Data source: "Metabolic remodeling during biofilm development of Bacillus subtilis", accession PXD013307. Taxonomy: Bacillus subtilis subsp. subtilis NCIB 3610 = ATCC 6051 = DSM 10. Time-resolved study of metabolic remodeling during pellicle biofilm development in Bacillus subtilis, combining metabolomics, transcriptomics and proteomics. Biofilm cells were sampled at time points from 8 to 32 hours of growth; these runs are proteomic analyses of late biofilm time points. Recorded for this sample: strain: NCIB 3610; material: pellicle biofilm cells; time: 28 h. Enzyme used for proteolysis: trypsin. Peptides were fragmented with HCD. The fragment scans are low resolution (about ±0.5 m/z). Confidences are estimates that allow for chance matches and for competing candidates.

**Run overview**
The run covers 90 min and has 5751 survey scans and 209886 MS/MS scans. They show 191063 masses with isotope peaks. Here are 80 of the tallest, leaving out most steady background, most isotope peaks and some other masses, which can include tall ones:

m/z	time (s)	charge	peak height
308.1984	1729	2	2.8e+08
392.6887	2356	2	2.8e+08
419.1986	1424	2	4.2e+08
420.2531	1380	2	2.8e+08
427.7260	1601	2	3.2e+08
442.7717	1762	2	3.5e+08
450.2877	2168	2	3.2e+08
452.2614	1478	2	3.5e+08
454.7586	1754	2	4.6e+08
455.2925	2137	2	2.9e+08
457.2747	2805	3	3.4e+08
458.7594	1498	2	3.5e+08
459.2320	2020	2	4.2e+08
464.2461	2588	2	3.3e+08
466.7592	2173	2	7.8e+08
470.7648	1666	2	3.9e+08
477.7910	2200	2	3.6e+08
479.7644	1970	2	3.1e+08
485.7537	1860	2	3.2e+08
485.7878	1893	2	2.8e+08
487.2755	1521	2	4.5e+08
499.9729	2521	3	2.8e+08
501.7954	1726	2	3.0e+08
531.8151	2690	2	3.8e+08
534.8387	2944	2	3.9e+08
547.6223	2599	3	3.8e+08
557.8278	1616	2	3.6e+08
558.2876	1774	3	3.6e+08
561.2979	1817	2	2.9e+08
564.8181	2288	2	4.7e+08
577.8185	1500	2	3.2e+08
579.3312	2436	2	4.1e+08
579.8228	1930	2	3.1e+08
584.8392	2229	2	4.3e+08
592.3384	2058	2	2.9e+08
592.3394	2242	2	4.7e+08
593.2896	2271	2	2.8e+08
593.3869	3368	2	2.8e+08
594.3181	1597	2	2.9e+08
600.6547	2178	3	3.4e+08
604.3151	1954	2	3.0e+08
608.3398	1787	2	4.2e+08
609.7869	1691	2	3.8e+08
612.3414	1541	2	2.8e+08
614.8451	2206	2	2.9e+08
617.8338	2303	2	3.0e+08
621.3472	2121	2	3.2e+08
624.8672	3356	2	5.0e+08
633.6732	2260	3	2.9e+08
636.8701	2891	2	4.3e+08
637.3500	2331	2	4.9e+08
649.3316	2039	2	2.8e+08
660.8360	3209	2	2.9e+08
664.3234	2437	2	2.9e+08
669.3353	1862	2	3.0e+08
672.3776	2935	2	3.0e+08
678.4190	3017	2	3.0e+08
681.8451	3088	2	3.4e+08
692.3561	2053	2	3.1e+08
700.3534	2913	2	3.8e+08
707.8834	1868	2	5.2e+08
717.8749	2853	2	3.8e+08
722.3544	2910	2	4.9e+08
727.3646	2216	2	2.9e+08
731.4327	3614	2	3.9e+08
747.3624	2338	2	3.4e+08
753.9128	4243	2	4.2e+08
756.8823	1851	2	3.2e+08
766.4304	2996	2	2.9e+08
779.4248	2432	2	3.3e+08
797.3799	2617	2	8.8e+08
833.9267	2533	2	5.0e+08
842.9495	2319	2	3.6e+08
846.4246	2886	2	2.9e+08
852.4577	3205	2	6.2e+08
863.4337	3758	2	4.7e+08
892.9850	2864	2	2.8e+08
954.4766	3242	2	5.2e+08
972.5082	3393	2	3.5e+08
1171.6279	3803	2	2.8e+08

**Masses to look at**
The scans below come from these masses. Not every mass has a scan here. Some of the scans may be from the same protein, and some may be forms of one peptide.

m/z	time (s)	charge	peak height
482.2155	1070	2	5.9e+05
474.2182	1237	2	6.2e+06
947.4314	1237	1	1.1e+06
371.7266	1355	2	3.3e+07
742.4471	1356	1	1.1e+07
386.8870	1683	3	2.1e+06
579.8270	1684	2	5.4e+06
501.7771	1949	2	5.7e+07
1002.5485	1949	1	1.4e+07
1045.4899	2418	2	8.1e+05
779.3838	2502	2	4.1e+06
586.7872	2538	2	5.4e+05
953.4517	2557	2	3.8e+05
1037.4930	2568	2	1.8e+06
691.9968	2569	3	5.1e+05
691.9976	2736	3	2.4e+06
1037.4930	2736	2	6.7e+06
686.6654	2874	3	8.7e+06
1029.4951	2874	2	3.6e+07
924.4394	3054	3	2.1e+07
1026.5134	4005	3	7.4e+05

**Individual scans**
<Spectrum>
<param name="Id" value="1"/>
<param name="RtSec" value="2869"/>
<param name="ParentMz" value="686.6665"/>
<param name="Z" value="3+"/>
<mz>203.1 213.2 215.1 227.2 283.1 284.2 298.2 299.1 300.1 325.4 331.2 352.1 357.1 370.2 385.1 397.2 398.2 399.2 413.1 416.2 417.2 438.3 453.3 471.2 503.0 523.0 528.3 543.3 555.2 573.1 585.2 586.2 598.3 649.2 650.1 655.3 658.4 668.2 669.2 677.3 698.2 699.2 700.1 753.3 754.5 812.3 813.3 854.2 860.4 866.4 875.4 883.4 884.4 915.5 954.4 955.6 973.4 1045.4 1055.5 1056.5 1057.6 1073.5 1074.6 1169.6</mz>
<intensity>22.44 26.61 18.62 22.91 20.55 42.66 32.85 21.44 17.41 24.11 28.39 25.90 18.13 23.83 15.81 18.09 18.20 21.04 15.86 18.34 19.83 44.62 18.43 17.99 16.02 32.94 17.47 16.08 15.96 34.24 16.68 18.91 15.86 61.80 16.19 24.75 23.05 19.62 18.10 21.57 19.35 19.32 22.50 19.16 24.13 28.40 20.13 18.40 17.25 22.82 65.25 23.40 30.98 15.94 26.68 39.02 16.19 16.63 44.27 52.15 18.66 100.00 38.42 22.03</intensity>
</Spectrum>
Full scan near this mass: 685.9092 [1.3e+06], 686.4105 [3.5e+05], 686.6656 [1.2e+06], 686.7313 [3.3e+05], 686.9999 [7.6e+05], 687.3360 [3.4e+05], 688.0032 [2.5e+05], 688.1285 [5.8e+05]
Putative IDs:
  AQMGDPNASIPTPEPVFMR (0.90)
Source protein: Urease subunit alpha (ureC, P77837)
Peak assignments: 227.2 -> y3++, 325.4 -> y5++, 331.2 -> b3, 370.2 -> b4-H2O, 438.3 -> y7++, 453.3 -> y3, 503.0 -> b5, 649.2 -> y5, 650.1 -> y5 M+1, 875.4 -> y7, 1073.5 -> y9, 1074.6 -> y9 M+1

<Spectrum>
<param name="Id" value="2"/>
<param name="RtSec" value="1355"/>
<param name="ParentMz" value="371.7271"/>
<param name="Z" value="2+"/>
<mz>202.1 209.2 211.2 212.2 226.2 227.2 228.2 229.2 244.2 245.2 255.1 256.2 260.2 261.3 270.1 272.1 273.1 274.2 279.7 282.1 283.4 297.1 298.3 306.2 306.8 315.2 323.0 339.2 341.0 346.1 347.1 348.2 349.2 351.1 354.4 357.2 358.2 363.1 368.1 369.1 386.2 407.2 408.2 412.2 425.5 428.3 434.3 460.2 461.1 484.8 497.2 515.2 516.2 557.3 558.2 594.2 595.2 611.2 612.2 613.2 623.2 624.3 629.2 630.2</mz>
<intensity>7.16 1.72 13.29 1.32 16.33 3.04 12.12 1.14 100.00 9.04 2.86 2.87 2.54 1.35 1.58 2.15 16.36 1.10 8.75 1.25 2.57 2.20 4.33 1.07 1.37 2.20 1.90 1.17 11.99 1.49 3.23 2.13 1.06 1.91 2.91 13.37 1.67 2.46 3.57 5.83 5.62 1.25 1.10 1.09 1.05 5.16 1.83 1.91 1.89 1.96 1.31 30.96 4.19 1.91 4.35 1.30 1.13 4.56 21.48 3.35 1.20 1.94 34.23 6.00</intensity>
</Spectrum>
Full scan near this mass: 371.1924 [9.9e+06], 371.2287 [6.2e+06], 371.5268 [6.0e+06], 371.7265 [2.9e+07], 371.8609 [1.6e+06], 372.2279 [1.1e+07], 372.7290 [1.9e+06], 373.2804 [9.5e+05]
Putative IDs:
  LNSALPK (0.99)
Source protein: Urease subunit alpha (ureC, P77837)
Peak assignments: 211.2 -> b2-NH3, 228.2 -> b2, 244.2 -> y2, 297.1 -> b3-H2O, 315.2 -> b3, 357.2 -> y3, 358.2 -> y3 M+1, 368.1 -> b4-H2O, 369.1 -> b4-NH3, 386.2 -> b4, 428.3 -> y4, 515.2 -> y5, 516.2 -> y5 M+1, 629.2 -> y6, 630.2 -> y6 M+1

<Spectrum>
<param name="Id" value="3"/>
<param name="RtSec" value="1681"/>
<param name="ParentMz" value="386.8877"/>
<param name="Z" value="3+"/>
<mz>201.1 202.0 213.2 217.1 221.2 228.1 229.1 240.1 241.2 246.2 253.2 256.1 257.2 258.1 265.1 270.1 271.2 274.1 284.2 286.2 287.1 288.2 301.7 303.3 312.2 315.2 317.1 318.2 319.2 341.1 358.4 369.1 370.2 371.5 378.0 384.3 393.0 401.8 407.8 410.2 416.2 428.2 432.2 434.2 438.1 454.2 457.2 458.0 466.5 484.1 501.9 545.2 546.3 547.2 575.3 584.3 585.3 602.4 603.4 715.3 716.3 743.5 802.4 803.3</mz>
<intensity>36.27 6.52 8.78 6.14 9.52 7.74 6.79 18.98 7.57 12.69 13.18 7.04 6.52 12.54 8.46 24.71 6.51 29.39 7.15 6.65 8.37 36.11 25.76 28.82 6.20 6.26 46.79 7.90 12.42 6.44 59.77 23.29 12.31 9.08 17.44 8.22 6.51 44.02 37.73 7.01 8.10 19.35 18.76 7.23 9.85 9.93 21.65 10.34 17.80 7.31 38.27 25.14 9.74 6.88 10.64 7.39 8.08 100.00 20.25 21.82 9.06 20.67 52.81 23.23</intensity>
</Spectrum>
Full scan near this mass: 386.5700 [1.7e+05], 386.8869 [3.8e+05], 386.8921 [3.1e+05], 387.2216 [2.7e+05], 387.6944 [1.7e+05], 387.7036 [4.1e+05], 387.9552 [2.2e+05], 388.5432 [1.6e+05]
Putative IDs:
  GVAESLGLEKR (0.99)
Source protein: Urease subunit alpha (ureC, P77837)
Peak assignments: 228.1 -> b3, 286.2 -> y2-NH3, 301.7 -> y5++, 303.3 -> y2, 358.4 -> y6++, 401.8 -> y7++, 432.2 -> y3, 466.5 -> y8++, 501.9 -> y9++, 545.2 -> y4, 546.3 -> y4 M+1, 584.3 -> y5-H2O, 602.4 -> y5, 603.4 -> y5 M+1, 715.3 -> y6, 716.3 -> y6 M+1, 802.4 -> y7, 803.3 -> y7 M+1

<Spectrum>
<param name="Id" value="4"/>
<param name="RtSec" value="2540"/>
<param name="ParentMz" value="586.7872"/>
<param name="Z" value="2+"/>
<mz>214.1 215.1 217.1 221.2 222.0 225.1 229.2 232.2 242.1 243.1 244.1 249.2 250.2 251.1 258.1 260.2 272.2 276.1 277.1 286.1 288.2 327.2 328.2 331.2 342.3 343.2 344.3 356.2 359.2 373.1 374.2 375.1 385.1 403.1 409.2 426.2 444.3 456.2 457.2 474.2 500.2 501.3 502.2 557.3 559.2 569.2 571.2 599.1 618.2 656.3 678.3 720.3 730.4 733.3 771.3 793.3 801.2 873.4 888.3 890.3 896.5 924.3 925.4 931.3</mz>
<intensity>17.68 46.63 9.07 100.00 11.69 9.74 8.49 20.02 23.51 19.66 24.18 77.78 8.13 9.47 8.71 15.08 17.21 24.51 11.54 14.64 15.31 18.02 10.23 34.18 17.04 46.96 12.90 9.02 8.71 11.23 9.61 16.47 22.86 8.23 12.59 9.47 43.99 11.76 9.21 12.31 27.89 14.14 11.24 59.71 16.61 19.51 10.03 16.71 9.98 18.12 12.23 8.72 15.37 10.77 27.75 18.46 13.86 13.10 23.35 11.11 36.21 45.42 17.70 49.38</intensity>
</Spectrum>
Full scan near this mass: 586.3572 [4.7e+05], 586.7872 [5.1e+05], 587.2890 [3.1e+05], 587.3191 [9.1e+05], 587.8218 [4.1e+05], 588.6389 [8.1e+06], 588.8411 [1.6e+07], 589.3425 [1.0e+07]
Putative IDs:
  TFMDSFTPVK (0.98)
Source protein: Uncharacterized HTH-type transcriptional regulator YusT (yusT, O32186)
Peak assignments: 221.2 -> a2, 229.2 -> y2-NH3, 249.2 -> b2, 343.2 -> y3, 444.3 -> y4, 678.3 -> y6, 793.3 -> y7, 924.3 -> y8, 925.4 -> y8 M+1

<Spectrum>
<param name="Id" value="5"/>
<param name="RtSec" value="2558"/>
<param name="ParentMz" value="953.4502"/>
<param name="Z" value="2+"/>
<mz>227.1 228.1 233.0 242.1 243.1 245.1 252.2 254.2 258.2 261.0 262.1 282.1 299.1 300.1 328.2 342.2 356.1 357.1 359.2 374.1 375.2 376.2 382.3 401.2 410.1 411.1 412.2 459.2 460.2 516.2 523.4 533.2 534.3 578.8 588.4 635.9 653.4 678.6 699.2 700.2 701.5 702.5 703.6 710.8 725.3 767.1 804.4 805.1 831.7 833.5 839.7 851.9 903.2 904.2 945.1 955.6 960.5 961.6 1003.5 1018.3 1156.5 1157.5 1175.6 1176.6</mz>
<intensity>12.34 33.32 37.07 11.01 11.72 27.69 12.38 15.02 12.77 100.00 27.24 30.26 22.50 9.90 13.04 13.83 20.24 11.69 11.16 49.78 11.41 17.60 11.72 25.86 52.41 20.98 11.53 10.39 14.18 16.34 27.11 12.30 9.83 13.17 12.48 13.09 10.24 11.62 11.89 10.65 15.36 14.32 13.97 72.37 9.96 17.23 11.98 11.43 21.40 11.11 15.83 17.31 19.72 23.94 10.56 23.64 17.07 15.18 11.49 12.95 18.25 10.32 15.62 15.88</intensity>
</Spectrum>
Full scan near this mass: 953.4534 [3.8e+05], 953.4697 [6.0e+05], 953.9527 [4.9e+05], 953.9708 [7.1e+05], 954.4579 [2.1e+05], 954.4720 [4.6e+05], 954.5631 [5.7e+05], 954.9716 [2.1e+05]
Putative IDs:
  (-17.03)-QAVQILDHDIRGEQDGE (0.90)
Source protein: Flagellar motor switch protein FliM (fliM, P23453)
Peak assignments: 254.2 -> a3, 282.1 -> b3, 382.3 -> a4, 410.1 -> b4, 523.4 -> b5, 635.9 -> y11++, 903.2 -> y8, 1003.5 -> b9, 1018.3 -> y9

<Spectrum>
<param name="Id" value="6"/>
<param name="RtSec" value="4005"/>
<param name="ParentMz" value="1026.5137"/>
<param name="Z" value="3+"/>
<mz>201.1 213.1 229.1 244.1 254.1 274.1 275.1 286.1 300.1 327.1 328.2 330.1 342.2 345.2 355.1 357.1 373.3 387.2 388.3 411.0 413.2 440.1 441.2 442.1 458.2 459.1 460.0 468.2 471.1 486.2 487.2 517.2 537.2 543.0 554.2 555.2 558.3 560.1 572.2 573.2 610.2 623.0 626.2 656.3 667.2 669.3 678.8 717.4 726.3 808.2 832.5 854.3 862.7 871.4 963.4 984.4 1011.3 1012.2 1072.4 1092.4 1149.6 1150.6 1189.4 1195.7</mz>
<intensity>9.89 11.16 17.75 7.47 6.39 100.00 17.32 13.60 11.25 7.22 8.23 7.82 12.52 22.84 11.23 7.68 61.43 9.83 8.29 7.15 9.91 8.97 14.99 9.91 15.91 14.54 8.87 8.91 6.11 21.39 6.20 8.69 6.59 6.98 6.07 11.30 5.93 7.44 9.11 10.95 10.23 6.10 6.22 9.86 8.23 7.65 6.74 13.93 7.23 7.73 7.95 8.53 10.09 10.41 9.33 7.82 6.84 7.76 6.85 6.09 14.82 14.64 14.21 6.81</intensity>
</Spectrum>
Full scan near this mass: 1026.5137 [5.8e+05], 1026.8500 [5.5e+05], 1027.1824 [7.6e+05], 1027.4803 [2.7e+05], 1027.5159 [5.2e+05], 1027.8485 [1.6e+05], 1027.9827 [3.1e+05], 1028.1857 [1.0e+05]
Putative IDs:
  SGEVLSQNEIDALLSAISTGEMDAEELKK (0.99)
Source protein: Flagellar motor switch protein FliM (fliM, P23453)
Peak assignments: 274.1 -> b3, 345.2 -> a4, 355.1 -> b4-H2O, 373.3 -> b4, 468.2 -> b5-H2O, 486.2 -> b5, 487.2 -> b5 M+1, 517.2 -> y4, 573.2 -> b6, 669.3 -> y12++, 717.4 -> y6, 832.5 -> y7, 871.4 -> b17++, 963.4 -> y8, 984.4 -> b20-H2O++, 1092.4 -> y9, 1149.6 -> y10, 1189.4 -> y22++

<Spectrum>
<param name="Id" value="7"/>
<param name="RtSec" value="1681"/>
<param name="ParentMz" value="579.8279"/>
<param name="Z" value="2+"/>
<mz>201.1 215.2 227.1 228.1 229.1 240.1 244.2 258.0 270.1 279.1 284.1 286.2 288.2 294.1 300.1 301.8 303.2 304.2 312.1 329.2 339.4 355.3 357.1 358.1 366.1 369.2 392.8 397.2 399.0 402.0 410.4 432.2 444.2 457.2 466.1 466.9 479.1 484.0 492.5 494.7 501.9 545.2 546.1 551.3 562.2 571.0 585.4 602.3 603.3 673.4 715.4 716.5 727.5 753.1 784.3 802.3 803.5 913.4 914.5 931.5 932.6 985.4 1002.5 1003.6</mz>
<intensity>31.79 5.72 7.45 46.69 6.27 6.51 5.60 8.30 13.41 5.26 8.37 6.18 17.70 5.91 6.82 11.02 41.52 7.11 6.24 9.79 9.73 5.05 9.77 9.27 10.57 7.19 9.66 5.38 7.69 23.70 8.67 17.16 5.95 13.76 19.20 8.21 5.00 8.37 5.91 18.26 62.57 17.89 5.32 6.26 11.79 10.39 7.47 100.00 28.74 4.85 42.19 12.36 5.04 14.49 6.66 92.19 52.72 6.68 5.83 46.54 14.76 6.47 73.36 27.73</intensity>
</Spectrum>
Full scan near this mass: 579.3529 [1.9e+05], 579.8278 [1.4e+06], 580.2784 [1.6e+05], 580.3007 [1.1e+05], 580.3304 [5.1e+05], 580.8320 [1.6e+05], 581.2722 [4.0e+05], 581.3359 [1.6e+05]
Same neutral mass as scan 3, at another charge and at about the same time. Recurring here: scan 3's y3, y4, y5, y5++, y6, y7, y7++ and y9++.
Putative IDs:
  GVAESLGLEKR (0.99)
Source protein: Urease subunit alpha (ureC, P77837)
Peak assignments: 228.1 -> b3, 286.2 -> y2-NH3, 301.8 -> y5++, 303.2 -> y2, 329.2 -> a4, 357.1 -> b4, 402.0 -> y7++, 432.2 -> y3, 444.2 -> b5, 457.2 -> y8-H2O++, 501.9 -> y9++, 545.2 -> y4, 546.1 -> y4 M+1, 551.3 -> y10++, 571.0 -> precursor-H2O++, 585.4 -> y5-NH3, 602.3 -> y5, 603.3 -> y5 M+1, 715.4 -> y6, 716.5 -> y6 M+1, 727.5 -> b8, 802.3 -> y7, 803.5 -> y7 M+1, 913.4 -> y8-H2O, 931.5 -> y8, 932.6 -> y8 M+1, 1002.5 -> y9, 1003.6 -> y9 M+1

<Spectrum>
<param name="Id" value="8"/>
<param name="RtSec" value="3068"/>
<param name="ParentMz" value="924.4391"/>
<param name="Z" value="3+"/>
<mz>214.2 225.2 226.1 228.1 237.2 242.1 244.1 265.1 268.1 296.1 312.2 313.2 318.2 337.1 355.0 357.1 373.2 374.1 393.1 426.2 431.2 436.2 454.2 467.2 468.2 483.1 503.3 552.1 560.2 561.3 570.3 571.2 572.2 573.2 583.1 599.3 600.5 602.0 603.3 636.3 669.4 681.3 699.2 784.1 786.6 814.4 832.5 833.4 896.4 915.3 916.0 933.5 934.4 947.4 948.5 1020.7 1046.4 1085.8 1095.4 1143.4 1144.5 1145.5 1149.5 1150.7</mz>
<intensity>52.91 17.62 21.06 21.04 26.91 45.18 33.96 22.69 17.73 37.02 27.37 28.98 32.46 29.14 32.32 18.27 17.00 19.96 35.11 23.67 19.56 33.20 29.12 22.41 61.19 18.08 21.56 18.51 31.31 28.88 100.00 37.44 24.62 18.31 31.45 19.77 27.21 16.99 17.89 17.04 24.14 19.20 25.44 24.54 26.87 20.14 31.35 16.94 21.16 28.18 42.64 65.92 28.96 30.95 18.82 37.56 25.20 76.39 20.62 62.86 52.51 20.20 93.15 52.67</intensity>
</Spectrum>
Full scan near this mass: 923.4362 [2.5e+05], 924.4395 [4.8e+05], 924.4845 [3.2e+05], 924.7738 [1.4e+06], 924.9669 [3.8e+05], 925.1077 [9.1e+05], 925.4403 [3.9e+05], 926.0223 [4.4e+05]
Putative IDs:
  TYQVFADGEELSC(+57.02)QPVDYVPLGQR (0.90)
Source protein: Urease subunit alpha (ureC, P77837)
Peak assignments: 237.2 -> y4++ or a2, 265.1 -> b2, 393.1 -> b3, 570.3 -> y5, 571.2 -> y5 M+1, 636.3 -> y11++, 669.4 -> y6, 814.4 -> y7-H2O, 832.5 -> y7, 833.4 -> y7 M+1, 947.4 -> y8, 948.5 -> y8 M+1, 1046.4 -> y9, 1143.4 -> y10, 1144.5 -> y10 M+1

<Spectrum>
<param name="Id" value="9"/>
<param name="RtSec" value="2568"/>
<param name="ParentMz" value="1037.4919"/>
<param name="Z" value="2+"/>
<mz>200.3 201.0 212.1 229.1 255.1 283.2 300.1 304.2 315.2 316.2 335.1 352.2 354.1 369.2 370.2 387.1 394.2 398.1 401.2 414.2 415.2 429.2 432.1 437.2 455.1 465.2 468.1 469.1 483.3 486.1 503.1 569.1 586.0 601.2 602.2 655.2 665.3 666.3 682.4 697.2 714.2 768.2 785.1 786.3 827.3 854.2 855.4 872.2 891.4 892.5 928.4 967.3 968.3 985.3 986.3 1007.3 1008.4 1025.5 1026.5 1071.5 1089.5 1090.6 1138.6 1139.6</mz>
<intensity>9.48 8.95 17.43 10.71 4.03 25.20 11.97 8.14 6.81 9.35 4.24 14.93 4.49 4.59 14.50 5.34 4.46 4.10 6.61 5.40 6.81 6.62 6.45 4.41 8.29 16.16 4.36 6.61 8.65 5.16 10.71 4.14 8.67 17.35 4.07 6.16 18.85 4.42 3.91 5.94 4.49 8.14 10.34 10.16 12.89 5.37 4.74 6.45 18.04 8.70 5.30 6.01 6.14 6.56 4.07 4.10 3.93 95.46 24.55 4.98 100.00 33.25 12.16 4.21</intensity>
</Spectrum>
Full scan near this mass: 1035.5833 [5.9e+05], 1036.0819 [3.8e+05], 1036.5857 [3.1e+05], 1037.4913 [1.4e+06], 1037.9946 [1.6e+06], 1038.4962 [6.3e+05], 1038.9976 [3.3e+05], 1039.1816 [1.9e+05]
Relative to scan 1, this peptide measures about 15.99 Da heavier. Recurring here: scan 1's b5. Moved by the same mass: scan 1's y3 to 469.1, y5 to 665.3, y7 to 891.4, y9 to 1089.5.
Putative IDs:
  AQMGDPNASIPTPEPVFM(+15.99)R (0.99)
Source protein: Urease subunit alpha (ureC, P77837)
Peak assignments: 304.2 -> y2-H2O, 370.2 -> b4-H2O, 469.1 -> y3, 486.1 -> b5-NH3, 503.1 -> b5, 665.3 -> y5, 666.3 -> y5 M+1, 697.2 -> b7-NH3, 714.2 -> b7, 768.2 -> b8-NH3, 891.4 -> y7, 892.5 -> y7 M+1, 967.3 -> b10-H2O, 968.3 -> b10-NH3, 985.3 -> b10, 986.3 -> b10 M+1, 1071.5 -> y9-H2O, 1089.5 -> y9, 1090.6 -> y9 M+1

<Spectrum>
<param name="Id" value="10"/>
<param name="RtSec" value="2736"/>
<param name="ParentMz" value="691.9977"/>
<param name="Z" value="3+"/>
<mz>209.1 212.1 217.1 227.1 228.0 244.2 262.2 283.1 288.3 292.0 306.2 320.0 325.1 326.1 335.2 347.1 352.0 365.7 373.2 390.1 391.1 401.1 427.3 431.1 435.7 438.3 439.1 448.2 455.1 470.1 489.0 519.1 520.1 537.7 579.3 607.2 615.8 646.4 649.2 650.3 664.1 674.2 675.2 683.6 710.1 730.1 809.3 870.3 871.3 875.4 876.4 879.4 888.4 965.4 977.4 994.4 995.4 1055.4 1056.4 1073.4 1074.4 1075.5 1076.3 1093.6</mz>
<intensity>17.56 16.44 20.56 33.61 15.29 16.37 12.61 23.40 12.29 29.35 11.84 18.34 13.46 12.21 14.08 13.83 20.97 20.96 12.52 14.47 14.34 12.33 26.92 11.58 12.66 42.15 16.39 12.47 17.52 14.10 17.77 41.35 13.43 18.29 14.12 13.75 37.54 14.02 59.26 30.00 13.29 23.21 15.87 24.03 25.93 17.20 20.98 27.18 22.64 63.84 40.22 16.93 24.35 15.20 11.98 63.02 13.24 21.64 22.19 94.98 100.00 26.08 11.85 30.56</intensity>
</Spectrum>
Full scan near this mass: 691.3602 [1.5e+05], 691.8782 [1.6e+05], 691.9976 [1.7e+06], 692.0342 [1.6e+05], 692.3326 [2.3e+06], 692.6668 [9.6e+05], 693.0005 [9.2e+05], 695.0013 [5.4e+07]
Against scan 1, this peptide measures about 15.99 Da heavier. Shared peaks include that scan's y3++, y5, y5++, y7, y7++ and y9. Shifted by that mass: that scan's b3 to 347.1, b5 to 519.1.
Putative IDs:
  AQM(+15.99)GDPNASIPTPEPVFMR (0.99)
Source protein: Urease subunit alpha (ureC, P77837)
Peak assignments: 227.1 -> y3++, 306.2 -> y2, 325.1 -> y5++, 347.1 -> b3, 435.7 -> b9-H2O++, 438.3 -> y7++, 519.1 -> b5, 520.1 -> b5 M+1, 649.2 -> y5, 650.3 -> y5 M+1, 730.1 -> b7 or y13++, 870.3 -> b9-H2O, 875.4 -> y7, 876.4 -> y7 M+1, 888.4 -> b9, 1056.4 -> y9-NH3, 1073.4 -> y9

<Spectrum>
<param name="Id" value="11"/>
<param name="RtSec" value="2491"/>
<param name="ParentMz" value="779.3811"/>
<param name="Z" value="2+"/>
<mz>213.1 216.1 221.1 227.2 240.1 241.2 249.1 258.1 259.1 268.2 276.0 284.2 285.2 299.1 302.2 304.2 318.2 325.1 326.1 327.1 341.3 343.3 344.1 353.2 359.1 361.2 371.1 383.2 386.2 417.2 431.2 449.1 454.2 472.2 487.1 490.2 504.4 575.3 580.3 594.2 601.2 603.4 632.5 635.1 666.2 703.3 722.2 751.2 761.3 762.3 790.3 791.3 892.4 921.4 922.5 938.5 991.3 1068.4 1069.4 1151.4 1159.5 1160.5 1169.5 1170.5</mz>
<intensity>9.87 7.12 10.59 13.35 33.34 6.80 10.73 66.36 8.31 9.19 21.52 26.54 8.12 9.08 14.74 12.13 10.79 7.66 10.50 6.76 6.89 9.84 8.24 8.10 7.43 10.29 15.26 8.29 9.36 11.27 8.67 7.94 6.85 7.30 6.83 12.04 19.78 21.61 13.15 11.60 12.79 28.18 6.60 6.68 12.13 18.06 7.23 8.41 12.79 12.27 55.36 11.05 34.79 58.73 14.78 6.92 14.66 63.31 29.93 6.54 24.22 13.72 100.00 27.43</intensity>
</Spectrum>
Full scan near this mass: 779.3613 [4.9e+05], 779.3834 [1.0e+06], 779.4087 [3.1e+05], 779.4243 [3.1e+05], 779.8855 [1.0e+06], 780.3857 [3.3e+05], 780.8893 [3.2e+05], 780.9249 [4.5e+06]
Putative IDs:
  STSITFMSQASIER (0.99)
Source protein: Urease subunit alpha (ureC, P77837)
Peak assignments: 258.1 -> b3-H2O, 276.0 -> b3, 304.2 -> y2, 361.2 -> a4, 371.1 -> b4-H2O, 417.2 -> y3, 472.2 -> b5-H2O, 487.1 -> y4-NH3, 490.2 -> b5, 504.4 -> y4, 575.3 -> y5, 703.3 -> y6, 790.3 -> y7, 791.3 -> y7 M+1, 921.4 -> y8, 922.5 -> y8 M+1, 1068.4 -> y9, 1069.4 -> y9 M+1, 1151.4 -> y10-H2O, 1169.5 -> y10, 1170.5 -> y10 M+1

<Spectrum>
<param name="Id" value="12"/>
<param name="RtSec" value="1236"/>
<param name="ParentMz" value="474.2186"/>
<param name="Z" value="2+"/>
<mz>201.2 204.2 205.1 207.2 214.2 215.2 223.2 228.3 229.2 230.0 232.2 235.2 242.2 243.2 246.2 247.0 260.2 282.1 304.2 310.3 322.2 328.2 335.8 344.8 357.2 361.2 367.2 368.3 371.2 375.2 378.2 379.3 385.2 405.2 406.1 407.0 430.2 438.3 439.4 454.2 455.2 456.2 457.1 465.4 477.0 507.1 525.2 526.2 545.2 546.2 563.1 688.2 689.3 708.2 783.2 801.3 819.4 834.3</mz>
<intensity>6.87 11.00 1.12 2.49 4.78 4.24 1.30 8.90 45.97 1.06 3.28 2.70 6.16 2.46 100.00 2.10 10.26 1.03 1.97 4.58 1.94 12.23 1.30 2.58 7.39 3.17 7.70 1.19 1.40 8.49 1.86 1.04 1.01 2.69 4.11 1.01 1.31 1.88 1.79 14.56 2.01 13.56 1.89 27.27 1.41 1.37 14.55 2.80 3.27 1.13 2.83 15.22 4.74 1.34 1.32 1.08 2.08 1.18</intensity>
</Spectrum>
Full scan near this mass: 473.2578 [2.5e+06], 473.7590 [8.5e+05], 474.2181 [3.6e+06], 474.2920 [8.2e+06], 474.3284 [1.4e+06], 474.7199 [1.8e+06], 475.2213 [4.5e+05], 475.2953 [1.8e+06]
Putative IDs:
  QMYASYGK (0.99)
Source protein: Urease subunit alpha (ureC, P77837)
Peak assignments: 204.2 -> y2, 232.2 -> a2, 242.2 -> b2-H2O, 260.2 -> b2, 344.8 -> y6++, 367.2 -> y3, 368.3 -> y3 M+1, 405.2 -> b3-H2O, 406.1 -> b3-NH3, 407.0 -> b3-NH3 M+1, 454.2 -> y4, 455.2 -> y4 M+1, 465.4 -> precursor-H2O++, 525.2 -> y5, 526.2 -> y5 M+1, 563.1 -> b5-H2O, 688.2 -> y6, 689.3 -> y6 M+1, 819.4 -> y7

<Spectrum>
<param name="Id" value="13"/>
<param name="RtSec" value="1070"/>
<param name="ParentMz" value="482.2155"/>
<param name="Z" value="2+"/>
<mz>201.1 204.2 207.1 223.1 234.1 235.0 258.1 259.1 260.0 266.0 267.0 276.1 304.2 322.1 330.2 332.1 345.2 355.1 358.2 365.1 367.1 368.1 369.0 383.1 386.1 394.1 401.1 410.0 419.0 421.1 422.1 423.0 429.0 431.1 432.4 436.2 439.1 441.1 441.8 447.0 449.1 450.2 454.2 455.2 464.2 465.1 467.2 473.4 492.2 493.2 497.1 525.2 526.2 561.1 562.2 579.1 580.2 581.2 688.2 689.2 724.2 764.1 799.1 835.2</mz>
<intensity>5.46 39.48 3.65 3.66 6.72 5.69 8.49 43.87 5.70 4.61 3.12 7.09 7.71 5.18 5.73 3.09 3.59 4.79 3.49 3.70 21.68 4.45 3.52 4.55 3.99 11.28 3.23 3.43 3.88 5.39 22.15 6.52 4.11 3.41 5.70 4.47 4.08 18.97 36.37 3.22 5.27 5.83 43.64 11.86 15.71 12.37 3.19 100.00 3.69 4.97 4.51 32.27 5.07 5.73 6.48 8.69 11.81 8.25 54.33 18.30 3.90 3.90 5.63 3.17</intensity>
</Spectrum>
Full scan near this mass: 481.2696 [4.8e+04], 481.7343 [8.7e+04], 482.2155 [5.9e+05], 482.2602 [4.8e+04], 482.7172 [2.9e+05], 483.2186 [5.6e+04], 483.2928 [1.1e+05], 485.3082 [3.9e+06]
Relative to scan 12, the neutral mass is about 15.99 Da heavier. The peaks in common include scan 12's y2, y3, y4, y5 and y6. Moved by the same mass: scan 12's b2 to 276.1.
Putative IDs:
  QM(+15.99)YASYGK (0.98)
Source protein: Urease subunit alpha (ureC, P77837)
Peak assignments: 204.2 -> y2, 258.1 -> b2-H2O, 259.1 -> b2-NH3, 276.1 -> b2, 367.1 -> y3, 368.1 -> y3 M+1, 421.1 -> b3-H2O, 422.1 -> b3-NH3, 423.0 -> b3-NH3 M+1, 436.2 -> y4-H2O, 439.1 -> b3, 454.2 -> y4, 455.2 -> y4 M+1, 473.4 -> precursor-H2O++, 492.2 -> b4-H2O, 493.2 -> b4-NH3, 525.2 -> y5, 526.2 -> y5 M+1, 580.2 -> b5-NH3, 688.2 -> y6, 689.2 -> y6 M+1

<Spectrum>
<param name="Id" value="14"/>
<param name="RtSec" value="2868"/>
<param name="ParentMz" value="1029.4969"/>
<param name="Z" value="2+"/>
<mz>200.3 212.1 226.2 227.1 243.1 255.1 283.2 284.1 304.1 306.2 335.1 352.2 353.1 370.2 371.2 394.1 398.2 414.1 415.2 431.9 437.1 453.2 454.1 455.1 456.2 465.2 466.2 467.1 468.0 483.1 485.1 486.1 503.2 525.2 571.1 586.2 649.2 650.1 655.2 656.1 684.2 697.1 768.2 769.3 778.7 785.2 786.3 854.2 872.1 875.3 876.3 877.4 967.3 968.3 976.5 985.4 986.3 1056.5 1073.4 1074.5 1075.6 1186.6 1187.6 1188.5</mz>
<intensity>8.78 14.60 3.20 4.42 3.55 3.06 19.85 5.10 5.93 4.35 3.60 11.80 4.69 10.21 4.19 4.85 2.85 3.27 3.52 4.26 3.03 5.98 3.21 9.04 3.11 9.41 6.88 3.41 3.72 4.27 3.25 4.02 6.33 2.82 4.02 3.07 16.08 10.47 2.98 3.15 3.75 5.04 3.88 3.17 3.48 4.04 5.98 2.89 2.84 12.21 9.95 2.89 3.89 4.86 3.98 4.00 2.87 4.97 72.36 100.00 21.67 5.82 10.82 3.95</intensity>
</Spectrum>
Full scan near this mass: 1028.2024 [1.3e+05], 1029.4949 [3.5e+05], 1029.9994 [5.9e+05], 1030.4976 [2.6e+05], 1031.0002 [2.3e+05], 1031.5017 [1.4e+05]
The same neutral mass as scan 1, at another charge and at about the same time. The peaks in common include scan 1's b5, y3, y5, y7 and y9.
Putative IDs:
  AQMGDPNASIPTPEPVFMR (0.99)
Source protein: Urease subunit alpha (ureC, P77837)
Peak assignments: 200.3 -> b2, 306.2 -> y2, 370.2 -> b4-H2O, 453.2 -> y3, 485.1 -> b5-H2O, 486.1 -> b5-NH3, 503.2 -> b5, 649.2 -> y5, 697.1 -> b7-NH3, 768.2 -> b8-NH3, 785.2 -> b8, 854.2 -> b9-H2O, 875.3 -> y7, 967.3 -> b10-H2O, 968.3 -> b10-NH3, 976.5 -> y8, 985.4 -> b10, 986.3 -> b10 M+1, 1056.5 -> y9-NH3, 1073.4 -> y9, 1186.6 -> y10

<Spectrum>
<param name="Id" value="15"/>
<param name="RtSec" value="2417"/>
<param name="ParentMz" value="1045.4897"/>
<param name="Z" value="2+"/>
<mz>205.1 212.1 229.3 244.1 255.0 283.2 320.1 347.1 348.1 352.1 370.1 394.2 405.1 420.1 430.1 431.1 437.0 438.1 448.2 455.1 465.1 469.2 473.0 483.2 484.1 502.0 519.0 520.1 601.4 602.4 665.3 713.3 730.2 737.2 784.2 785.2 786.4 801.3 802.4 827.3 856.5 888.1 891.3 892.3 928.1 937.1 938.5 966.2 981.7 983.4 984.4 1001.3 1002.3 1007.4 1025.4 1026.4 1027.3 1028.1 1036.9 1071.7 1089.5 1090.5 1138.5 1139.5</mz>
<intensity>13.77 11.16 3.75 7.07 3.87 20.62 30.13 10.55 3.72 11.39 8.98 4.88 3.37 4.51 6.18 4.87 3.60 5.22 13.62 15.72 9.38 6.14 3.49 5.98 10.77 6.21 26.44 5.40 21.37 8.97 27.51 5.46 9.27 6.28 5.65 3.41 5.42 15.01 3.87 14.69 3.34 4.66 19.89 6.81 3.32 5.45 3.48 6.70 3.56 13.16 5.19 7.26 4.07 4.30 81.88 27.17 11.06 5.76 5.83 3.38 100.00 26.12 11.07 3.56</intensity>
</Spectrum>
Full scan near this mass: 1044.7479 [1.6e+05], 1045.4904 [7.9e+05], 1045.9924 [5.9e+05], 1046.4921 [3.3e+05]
Against scan 10, the neutral mass is about 15.99 Da heavier. Recurring here: that scan's b3 and b5. Moved by the same mass: that scan's y5 to 665.3, y7 to 891.3, y9 to 1089.5.
Putative IDs:
  AQM(+15.99)GDPNASIPTPEPVFM(+15.99)R (0.99)
Source protein: Urease subunit alpha (ureC, P77837)
Peak assignments: 347.1 -> b3, 469.2 -> y3, 519.0 -> b5, 520.1 -> b5 M+1, 665.3 -> y5, 713.3 -> b7-NH3, 730.2 -> b7, 784.2 -> b8-NH3, 785.2 -> b8-NH3 M+1, 786.4 -> y14++, 801.3 -> b8, 802.4 -> b8 M+1, 891.3 -> y7, 892.3 -> y7 M+1, 983.4 -> b10-H2O, 1001.3 -> b10, 1002.3 -> b10 M+1, 1089.5 -> y9, 1090.5 -> y9 M+1

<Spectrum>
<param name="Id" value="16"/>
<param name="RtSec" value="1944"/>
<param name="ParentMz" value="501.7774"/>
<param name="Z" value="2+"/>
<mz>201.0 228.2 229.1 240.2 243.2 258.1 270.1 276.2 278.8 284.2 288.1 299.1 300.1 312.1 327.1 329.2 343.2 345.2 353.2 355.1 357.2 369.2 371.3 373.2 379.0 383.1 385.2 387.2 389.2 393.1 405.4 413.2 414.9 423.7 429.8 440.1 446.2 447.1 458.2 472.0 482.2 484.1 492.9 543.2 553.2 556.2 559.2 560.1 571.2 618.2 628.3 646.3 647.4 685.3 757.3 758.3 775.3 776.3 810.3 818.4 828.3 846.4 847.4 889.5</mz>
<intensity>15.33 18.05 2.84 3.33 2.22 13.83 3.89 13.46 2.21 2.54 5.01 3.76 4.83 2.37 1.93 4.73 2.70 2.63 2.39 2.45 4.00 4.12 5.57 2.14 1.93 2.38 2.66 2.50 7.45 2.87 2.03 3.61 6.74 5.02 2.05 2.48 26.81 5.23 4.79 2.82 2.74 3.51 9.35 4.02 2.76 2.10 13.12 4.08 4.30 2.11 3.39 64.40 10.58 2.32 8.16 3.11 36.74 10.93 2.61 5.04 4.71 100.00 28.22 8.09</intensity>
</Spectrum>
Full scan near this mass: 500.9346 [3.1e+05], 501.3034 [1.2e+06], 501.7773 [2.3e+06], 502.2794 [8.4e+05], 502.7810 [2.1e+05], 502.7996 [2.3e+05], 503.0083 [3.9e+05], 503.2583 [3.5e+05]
Relative to scan 7, this peptide measures about 156.10 Da lighter. Recurring here: that scan's b3 and b4. Moved by the same mass: scan 7's y3 to 276.2 (y2 here), y4 to 389.2 (y3 here), y5 to 446.2 (y4 here), y6 to 559.2 (y5 here), y7 to 646.3 (y6 here).
Putative IDs:
  GVAESLGLEK (0.99)
Source protein: Urease subunit alpha (ureC, P77837)
Peak assignments: 228.2 -> b3, 258.1 -> y2-H2O, 276.2 -> y2, 329.2 -> a4, 357.2 -> b4, 371.3 -> y3-H2O, 389.2 -> y3, 446.2 -> y4, 447.1 -> y4 M+1, 492.9 -> precursor-H2O++, 559.2 -> y5, 560.1 -> y5 M+1, 628.3 -> y6-H2O, 646.3 -> y6, 647.4 -> y6 M+1, 757.3 -> y7-H2O, 775.3 -> y7, 776.3 -> y7 M+1, 846.4 -> y8, 847.4 -> y8 M+1

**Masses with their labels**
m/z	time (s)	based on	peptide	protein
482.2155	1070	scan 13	QM(+15.99)YASYGK	ureC
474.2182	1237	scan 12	QMYASYGK	ureC
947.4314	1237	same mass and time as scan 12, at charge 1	QMYASYGK	ureC
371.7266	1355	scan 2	LNSALPK	ureC
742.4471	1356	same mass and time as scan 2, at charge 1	LNSALPK	ureC
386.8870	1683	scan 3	GVAESLGLEKR	ureC
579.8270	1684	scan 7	GVAESLGLEKR	ureC
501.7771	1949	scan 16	GVAESLGLEK	ureC
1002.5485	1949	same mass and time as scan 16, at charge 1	GVAESLGLEK	ureC
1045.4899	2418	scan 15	AQM(+15.99)GDPNASIPTPEPVFM(+15.99)R	ureC
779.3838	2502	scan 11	STSITFMSQASIER	ureC
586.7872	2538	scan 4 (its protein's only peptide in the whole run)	TFMDSFTPVK	yusT (rests on one peptide)
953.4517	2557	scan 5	(-17.03)-QAVQILDHDIRGEQDGE	fliM
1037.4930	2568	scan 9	AQMGDPNASIPTPEPVFM(+15.99)R	ureC
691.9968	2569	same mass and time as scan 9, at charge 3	AQMGDPNASIPTPEPVFM(+15.99)R	ureC
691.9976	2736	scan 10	AQM(+15.99)GDPNASIPTPEPVFMR	ureC
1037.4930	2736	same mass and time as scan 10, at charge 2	AQM(+15.99)GDPNASIPTPEPVFMR	ureC
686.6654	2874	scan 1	AQMGDPNASIPTPEPVFMR	ureC
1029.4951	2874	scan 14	AQMGDPNASIPTPEPVFMR	ureC
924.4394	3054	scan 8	TYQVFADGEELSC(+57.02)QPVDYVPLGQR	ureC
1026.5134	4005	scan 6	SGEVLSQNEIDALLSAISTGEMDAEELKK	fliM

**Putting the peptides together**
- Scans 1, 2, 3, 7, 8, 9, 10, 11, 12, 13, 14, 15 and 16: 7 peptides of Urease subunit alpha (ureC, P77837). These scans cover residues 458-484, 488-512, 529-535 and 542-565 of its 569 residues.
- Scans 5 and 6: 2 peptides of Flagellar motor switch protein FliM (fliM, P23453). These scans cover residues 2-30 and 316-332 of its 332 residues.